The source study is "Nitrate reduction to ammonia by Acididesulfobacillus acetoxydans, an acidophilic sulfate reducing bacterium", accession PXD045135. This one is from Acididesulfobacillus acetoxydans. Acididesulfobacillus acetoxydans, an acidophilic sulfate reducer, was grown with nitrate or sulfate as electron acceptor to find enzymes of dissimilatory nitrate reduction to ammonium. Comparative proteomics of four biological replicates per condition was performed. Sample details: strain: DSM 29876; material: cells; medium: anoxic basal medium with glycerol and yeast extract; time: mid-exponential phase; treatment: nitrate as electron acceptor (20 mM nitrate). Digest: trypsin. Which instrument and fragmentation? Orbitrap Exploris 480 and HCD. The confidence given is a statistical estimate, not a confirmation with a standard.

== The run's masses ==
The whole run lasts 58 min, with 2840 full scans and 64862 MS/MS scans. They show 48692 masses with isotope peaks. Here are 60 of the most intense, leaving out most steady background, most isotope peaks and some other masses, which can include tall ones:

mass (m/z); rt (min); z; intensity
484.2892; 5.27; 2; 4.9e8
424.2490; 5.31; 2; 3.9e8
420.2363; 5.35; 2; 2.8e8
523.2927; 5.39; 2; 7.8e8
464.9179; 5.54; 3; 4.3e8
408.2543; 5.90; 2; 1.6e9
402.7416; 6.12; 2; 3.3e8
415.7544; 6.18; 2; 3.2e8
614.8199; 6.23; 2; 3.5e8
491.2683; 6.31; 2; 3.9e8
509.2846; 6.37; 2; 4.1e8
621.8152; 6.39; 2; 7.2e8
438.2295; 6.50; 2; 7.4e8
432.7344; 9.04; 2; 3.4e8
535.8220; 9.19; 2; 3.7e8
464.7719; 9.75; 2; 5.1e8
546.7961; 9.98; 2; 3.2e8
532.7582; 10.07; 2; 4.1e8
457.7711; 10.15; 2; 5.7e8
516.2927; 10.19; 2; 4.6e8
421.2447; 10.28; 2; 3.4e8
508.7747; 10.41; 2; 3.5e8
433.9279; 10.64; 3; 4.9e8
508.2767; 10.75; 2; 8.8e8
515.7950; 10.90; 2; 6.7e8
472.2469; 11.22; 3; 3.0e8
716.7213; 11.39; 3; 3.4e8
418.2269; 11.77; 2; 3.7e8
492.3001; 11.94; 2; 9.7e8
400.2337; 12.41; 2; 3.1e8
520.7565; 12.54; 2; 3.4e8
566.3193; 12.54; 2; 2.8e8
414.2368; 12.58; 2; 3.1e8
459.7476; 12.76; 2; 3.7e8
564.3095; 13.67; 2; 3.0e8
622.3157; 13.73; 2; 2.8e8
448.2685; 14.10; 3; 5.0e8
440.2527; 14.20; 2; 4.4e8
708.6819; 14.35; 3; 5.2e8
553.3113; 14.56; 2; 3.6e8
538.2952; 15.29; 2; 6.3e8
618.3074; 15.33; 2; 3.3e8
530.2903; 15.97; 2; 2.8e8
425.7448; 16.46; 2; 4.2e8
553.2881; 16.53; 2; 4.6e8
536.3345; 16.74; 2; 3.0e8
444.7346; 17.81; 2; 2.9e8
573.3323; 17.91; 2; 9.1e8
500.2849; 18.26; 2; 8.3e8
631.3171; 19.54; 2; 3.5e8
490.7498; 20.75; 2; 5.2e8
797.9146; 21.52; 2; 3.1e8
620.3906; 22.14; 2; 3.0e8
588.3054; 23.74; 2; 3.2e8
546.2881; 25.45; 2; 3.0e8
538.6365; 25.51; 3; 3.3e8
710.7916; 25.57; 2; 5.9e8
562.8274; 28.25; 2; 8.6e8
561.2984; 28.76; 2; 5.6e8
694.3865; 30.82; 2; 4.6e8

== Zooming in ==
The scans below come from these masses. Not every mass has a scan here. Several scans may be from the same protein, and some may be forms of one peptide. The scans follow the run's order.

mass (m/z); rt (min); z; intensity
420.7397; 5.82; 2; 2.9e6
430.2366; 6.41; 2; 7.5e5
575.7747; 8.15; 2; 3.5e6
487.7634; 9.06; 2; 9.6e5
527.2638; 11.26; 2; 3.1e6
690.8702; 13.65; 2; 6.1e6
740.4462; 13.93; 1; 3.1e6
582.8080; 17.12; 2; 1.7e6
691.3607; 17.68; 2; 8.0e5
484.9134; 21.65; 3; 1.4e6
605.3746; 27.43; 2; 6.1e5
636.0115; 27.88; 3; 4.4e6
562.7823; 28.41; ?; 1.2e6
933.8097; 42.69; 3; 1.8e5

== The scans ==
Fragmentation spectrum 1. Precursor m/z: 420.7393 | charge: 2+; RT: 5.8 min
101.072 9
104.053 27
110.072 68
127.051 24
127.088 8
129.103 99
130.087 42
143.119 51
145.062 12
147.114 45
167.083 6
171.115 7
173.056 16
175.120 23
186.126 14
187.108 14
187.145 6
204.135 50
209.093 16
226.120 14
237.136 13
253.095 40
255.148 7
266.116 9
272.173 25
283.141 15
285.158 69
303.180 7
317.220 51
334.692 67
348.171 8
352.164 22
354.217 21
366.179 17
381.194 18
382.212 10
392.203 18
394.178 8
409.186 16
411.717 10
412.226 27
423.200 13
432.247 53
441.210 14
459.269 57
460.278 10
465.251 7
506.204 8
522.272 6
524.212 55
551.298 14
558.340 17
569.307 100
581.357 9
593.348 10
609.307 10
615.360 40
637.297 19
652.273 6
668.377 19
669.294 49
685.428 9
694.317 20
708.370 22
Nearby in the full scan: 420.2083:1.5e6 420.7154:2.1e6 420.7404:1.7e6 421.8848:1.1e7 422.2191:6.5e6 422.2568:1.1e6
Top hit: unidentified
Several fragments fit a peptide of similar m/z: GDVHDLGK (2+, m/z 420.72): y1 147.114, b2 173.056, y2 204.135, y3 317.220, b4 409.186, y4 432.247, b5 524.212, y5 569.307, b6 637.297, y6 668.377, b7 694.317

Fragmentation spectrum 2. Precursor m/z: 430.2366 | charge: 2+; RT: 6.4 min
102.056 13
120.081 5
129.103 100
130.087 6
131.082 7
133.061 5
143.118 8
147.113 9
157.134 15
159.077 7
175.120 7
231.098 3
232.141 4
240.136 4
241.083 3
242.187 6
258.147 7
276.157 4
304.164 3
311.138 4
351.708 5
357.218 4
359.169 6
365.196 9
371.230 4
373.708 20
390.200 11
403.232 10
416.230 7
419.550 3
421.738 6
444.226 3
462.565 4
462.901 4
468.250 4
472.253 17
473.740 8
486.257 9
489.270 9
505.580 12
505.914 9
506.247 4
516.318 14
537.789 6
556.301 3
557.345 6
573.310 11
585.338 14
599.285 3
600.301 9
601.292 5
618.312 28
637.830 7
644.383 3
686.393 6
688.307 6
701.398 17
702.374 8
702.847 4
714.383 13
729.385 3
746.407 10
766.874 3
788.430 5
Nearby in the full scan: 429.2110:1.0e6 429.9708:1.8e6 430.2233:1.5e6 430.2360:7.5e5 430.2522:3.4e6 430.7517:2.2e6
Top hit: ASGQIVER - fairly confident
Annotation:
- immonium E, 102.056
- a2, 131.082
- b2, 159.077
- y1, 175.120
- y2, 304.164
- y3, 403.232
- y4, 516.318
- y5, 644.383
- y6, 701.398
- y7, 788.430
Apparently also in the isolation window: RSDLIEK (2+, m/z 430.75): y1 147.113, y2 276.157, b3 359.169, b4 472.253, b5 585.338, b6 714.383

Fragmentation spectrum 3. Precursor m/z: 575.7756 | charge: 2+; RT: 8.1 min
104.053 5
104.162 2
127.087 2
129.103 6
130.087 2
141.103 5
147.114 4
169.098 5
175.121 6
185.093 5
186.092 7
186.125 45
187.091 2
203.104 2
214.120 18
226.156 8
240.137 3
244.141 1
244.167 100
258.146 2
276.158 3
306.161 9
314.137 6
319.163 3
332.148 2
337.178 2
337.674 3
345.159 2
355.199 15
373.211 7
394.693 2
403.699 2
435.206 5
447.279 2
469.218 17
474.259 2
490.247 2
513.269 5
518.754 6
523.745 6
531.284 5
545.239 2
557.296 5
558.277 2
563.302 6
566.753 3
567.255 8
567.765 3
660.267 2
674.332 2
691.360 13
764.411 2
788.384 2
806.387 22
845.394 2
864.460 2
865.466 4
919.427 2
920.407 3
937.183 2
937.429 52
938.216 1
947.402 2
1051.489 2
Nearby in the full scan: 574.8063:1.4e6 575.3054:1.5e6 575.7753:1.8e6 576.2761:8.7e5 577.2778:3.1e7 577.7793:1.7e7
Top hit: NVMDQKEMR - confident
Annotation:
- immonium M, 104.053
- y1, 175.121
- a2, 186.125
- b2, 214.120
- int. KE-18, 240.137
- int. KE, 258.146
- y2, 306.161
- y5-18^2+, 337.178
- y5-17^2+, 337.674
- b3, 345.159
- y6-18^2+, 394.693
- y6^2+, 403.699
- y3, 435.206
- y7^2+, 469.218
- y8^2+, 518.754
- y4, 563.302
- prec-17^2+, 567.255
- y5-17, 674.332
- y5, 691.360
- y6-18, 788.384
- y6, 806.387
- b7, 845.394
- y7-18, 919.427
- y7-17, 920.407
- y7, 937.429

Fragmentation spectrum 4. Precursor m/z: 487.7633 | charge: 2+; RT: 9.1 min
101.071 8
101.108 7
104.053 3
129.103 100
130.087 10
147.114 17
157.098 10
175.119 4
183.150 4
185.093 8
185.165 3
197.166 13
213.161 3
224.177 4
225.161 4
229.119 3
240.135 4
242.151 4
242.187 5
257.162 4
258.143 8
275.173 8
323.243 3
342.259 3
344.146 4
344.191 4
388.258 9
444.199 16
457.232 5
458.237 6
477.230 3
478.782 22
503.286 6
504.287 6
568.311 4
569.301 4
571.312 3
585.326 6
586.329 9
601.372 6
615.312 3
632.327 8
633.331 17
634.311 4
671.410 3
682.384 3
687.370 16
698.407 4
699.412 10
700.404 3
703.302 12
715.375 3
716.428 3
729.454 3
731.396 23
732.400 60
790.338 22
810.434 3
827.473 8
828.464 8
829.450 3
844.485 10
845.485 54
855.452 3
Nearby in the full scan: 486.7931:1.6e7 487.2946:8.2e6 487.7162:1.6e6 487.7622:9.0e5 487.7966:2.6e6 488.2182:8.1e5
Top hit: STVPIGTGDK - tentative; else RAQDDLQK via the M+1 peak - doubtful
Another sequence also explains some of the peaks.
Annotation (top candidate):
- immonium K, 101.108
- y1-18, 129.103
- y1-17, 130.087
- y1, 147.114
- y7^2+, 344.191
- y5, 477.230
- y7, 687.370

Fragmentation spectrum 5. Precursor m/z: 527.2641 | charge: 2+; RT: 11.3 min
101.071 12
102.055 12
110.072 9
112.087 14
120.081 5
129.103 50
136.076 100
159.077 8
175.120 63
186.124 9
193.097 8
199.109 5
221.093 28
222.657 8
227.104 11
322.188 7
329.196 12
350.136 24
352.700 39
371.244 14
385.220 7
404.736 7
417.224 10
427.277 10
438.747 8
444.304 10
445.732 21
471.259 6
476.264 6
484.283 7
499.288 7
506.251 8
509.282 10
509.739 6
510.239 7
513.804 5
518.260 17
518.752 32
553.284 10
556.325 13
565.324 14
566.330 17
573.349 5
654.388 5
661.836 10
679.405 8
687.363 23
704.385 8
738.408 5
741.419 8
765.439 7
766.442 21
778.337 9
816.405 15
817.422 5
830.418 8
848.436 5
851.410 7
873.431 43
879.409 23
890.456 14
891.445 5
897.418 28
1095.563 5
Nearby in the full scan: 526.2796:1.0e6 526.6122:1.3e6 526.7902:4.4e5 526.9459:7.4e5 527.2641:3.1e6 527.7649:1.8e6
Top hit: YGEMELRR - confident
Annotation:
- immonium E, 102.055
- immonium R-17, 112.087
- immonium Y, 136.076
- y1, 175.120
- a2, 193.097
- b2, 221.093
- b3, 350.136
- y5^2+, 352.700
- y6^2+, 417.224
- y3-17, 427.277
- y3, 444.304
- y7^2+, 445.732
- prec-18^2+, 518.260
- prec-17^2+, 518.752
- y4-17, 556.325
- y4, 573.349
- y5-17, 687.363
- y5, 704.385
- y6-17, 816.405
- a7, 851.410
- y7-17, 873.431
- b7, 879.409
- y7, 890.456

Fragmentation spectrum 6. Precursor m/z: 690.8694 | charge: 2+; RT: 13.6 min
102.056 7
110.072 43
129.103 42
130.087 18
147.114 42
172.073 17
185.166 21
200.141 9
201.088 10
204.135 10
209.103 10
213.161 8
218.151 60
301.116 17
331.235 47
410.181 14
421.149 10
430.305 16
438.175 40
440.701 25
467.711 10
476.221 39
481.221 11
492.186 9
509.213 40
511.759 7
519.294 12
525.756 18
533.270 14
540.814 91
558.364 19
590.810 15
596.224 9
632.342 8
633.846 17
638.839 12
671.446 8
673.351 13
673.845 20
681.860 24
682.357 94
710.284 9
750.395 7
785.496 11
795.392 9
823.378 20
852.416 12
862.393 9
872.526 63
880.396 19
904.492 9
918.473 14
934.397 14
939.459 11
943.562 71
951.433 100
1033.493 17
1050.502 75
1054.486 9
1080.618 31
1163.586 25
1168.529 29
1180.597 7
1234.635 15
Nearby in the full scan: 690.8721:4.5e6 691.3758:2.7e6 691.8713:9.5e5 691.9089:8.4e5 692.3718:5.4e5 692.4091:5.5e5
Top hit: NGEHASNLGAVLAK - confident
Annotation:
- immonium E, 102.056
- immonium H, 110.072
- y1-18, 129.103
- y1-17, 130.087
- y1, 147.114
- b2, 172.073
- int. VL-28, 185.166
- y2-18, 200.141
- int. HA, 209.103
- int. VL, 213.161
- y2, 218.151
- b3, 301.116
- y3, 331.235
- a4, 410.181
- b4-17, 421.149
- y4, 430.305
- b4, 438.175
- b9^2+, 440.701
- b10-17^2+, 467.711
- b10^2+, 476.221
- a5, 481.221
- b5-17, 492.186
- b5, 509.213
- b11^2+, 525.756
- y11^2+, 540.814
- y6, 558.364
- y13^2+, 633.846
- y7, 671.446
- prec-18^2+, 681.860
- prec-17^2+, 682.357
- b7, 710.284
- y8, 785.496
- b8, 823.378
- y9, 872.526
- b9, 880.396
- y10, 943.562
- b10, 951.433
- b11, 1050.502
- y11, 1080.618
- b12, 1163.586
- b13, 1234.635

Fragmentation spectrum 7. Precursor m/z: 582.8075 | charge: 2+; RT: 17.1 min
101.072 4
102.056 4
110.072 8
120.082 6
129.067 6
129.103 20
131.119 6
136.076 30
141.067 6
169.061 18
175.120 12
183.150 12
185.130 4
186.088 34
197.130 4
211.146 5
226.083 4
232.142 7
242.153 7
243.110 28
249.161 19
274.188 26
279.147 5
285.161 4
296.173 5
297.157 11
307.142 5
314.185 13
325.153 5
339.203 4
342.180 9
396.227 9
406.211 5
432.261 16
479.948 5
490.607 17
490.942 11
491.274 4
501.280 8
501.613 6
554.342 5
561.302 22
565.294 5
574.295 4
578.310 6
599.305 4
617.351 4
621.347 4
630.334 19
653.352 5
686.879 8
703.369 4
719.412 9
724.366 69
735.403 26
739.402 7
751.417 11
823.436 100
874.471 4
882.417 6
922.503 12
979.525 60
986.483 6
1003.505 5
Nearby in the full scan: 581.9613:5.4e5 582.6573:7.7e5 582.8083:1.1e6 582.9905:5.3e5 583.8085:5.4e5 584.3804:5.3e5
Top hit: GQGVVYESIGR - confident
Annotation:
- immonium Q, 101.072
- immonium E, 102.056
- immonium Y, 136.076
- b2-17, 169.061
- y1, 175.120
- b2, 186.088
- b3-17, 226.083
- y2, 232.142
- b3, 243.110
- a4, 314.185
- b4-17, 325.153
- b4, 342.180
- y4, 432.261
- y5, 561.302
- prec-17^2+, 574.295
- y6, 724.366
- y7, 823.436
- y8, 922.503
- y9, 979.525

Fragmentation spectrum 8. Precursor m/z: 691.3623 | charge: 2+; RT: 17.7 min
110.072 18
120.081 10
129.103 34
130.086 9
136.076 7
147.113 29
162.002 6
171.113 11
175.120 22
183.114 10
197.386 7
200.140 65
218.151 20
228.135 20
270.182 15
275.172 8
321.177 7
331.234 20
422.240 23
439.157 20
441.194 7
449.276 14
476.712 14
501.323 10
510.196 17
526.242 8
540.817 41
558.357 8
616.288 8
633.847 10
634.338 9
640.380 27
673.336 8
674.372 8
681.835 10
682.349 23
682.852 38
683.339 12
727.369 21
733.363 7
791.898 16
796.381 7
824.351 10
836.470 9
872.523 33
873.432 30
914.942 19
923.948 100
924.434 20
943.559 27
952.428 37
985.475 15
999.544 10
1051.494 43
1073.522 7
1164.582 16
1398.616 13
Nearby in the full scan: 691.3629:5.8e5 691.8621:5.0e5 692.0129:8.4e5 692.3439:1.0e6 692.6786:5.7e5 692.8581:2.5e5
Relative to scan 6, this peptide measures about 0.99 Da heavier. Shared peaks include scan 6's y1, y2, y3, y6, y9, y10, y11^2+ and y13^2+. Moved by the same mass, divided by the ion's charge: that scan's b4 to 439.157, b5 to 510.196, b8 to 824.351, b9^2+ to 441.194, b10 to 952.428.
Top hit: N(+0.98)GEHASNLGAVLAK - fairly confident
Annotation:
- immonium H, 110.072
- y1-18, 129.103
- y1-17, 130.086
- y1, 147.113
- int. LG, 171.113
- y2-18, 200.140
- y2, 218.151
- int. NL, 228.135
- y3, 331.234
- b4, 439.157
- b9^2+, 441.194
- b10^2+, 476.712
- b5, 510.196
- b11^2+, 526.242
- y11^2+, 540.817
- y6, 558.357
- y13^2+, 633.847
- prec-18^2+, 682.349
- prec-17^2+, 682.852
- b8, 824.351
- y9, 872.523
- y10, 943.559
- b10, 952.428
- b11, 1051.494
- b12, 1164.582

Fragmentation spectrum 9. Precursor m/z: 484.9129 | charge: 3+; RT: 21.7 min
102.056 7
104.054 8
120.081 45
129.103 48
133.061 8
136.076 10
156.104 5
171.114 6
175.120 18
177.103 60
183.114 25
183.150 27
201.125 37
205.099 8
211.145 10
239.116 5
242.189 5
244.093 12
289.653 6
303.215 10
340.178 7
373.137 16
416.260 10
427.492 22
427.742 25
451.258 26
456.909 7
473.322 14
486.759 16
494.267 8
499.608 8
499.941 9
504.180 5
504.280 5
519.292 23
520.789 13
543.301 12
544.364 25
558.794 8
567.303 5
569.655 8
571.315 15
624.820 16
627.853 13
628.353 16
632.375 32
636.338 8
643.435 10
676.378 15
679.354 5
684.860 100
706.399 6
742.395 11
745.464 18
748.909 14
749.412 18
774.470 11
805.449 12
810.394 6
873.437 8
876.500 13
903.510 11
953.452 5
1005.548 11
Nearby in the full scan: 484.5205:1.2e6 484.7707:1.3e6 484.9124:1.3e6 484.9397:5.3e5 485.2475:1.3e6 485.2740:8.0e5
Top hit: GFDQEMILTDRK - confident
Annotation:
- immonium E, 102.056
- immonium M, 104.054
- immonium F, 120.081
- y1-18, 129.103
- a2, 177.103
- b2, 205.099
- y2, 303.215
- int. DQE, 373.137
- y8-18^2+, 494.267
- int. DQEM, 504.180
- y4, 519.292
- y9-17^2+, 558.794
- y9^2+, 567.303
- y10^2+, 624.820
- y5, 632.375
- y6, 745.464
- y7, 876.500
- y8, 1005.548

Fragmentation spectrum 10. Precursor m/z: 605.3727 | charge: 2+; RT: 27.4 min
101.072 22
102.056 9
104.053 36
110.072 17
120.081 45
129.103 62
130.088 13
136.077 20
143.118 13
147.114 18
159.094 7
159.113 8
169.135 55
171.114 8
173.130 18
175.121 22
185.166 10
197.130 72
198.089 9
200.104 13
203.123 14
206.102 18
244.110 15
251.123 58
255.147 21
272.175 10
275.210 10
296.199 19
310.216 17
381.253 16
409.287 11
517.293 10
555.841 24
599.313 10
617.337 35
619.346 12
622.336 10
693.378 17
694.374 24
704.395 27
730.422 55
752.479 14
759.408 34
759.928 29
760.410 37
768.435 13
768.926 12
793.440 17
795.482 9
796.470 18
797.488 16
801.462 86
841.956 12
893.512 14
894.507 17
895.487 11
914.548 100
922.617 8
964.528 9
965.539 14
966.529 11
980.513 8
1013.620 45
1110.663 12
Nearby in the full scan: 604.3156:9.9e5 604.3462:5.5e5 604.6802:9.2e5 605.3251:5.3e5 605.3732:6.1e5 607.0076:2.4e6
Top hit: VPVLALSQLNR - confident
Annotation:
- immonium Q, 101.072
- a2, 169.135
- y1, 175.121
- b2, 197.130
- b3, 296.199
- int. PVL, 310.216
- int. PVLA, 381.253
- b4, 409.287
- y10^2+, 555.841
- y5, 617.337
- y6, 730.422
- y7, 801.462
- y8, 914.548
- y9, 1013.620
- y10, 1110.663

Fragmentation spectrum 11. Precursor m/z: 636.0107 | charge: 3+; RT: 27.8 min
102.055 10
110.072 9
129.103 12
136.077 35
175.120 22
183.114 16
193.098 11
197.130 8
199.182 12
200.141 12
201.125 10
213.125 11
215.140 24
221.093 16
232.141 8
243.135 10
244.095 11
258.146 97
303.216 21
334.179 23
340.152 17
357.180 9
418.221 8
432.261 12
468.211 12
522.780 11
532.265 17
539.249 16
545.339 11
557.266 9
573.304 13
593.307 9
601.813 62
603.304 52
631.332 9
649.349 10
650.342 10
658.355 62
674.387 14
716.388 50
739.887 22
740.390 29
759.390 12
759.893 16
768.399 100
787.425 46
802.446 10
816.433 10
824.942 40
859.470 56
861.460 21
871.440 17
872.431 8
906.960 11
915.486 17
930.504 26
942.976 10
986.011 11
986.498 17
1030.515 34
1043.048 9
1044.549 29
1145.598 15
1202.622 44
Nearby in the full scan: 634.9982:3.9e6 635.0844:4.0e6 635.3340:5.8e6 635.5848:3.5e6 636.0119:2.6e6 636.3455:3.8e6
Top hit: SGLLGYLGTNAGQEIEKR - confident
Annotation:
- immonium E, 102.055
- immonium Y, 136.077
- y1, 175.120
- int. GY-28, 193.098
- int. EI-28, 215.140
- int. GY, 221.093
- int. EI, 243.135
- b3, 258.146
- y2, 303.216
- int. LGY, 334.179
- y3, 432.261
- y9^2+, 522.780
- y4, 545.339
- y10^2+, 573.304
- y11^2+, 601.813
- y12-18^2+, 649.349
- y12^2+, 658.355
- y5, 674.387
- y13^2+, 739.887
- y13^2+ M+1, 740.390
- y14-18^2+, 759.390
- y14-17^2+, 759.893
- y14^2+, 768.399
- y6, 802.446
- y15-17^2+, 816.433
- y15^2+, 824.942
- y7, 859.470
- y8, 930.504
- y9, 1044.549
- y10, 1145.598
- y11, 1202.622

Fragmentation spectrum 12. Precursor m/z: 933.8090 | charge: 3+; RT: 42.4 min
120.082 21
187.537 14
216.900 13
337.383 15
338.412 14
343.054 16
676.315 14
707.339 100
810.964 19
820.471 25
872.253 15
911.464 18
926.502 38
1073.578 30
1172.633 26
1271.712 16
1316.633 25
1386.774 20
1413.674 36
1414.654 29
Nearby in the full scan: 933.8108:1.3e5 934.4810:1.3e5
Top hit: ALADRAGISAFVVDPPSVDELEDWAR - fairly confident
Annotation:
- immonium F, 120.082
- y5, 676.315
- y12^2+, 707.339
- b10, 926.502
- b11, 1073.578
- b12, 1172.633
- b13, 1271.712
- y11, 1316.633
- y12, 1413.674

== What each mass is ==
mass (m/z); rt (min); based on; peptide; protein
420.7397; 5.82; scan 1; unknown; -
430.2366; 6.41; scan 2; ASGQIVER; Replicative DNA helicase (A0A8S0VVM0)
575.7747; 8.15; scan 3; NVMDQKEMR; buk
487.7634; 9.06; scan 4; STVPIGTGDK (uncertain); UDP-glucose 6-dehydrogenase (A0A8S0WR88), if the peptide is right
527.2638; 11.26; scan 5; YGEMELRR; buk
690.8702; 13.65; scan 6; NGEHASNLGAVLAK; buk
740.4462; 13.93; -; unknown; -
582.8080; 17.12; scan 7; GQGVVYESIGR; UDP-glucose 6-dehydrogenase (A0A8S0WR88)
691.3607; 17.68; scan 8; N(+0.98)GEHASNLGAVLAK; buk
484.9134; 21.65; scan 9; GFDQEMILTDRK; UDP-glucose 6-dehydrogenase (A0A8S0WR88)
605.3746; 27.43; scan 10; VPVLALSQLNR; Replicative DNA helicase (A0A8S0VVM0)
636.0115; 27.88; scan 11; SGLLGYLGTNAGQEIEKR; buk
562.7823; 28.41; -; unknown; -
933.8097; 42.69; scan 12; ALADRAGISAFVVDPPSVDELEDWAR; buk

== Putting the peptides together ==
- Scans 2 and 10: 2 peptides of Replicative DNA helicase (DEACI_0411, A0A8S0VVM0). These scans cover residues 118-125 and 351-361 of its 456 residues.
- Scans 3, 5, 6, 8, 11 and 12: 5 peptides of Probable butyrate kinase (buk, A0A8S0VXN8). These scans cover residues 41-49, 100-139, 230-237 and 243-260 of its 351 residues.
- Scans 7 and 9: 2 peptides of UDP-glucose 6-dehydrogenase (DEACI_2094, A0A8S0WR88). These scans cover residues 185-196 and 418-428 of its 461 residues. Scan 4 may belong here too.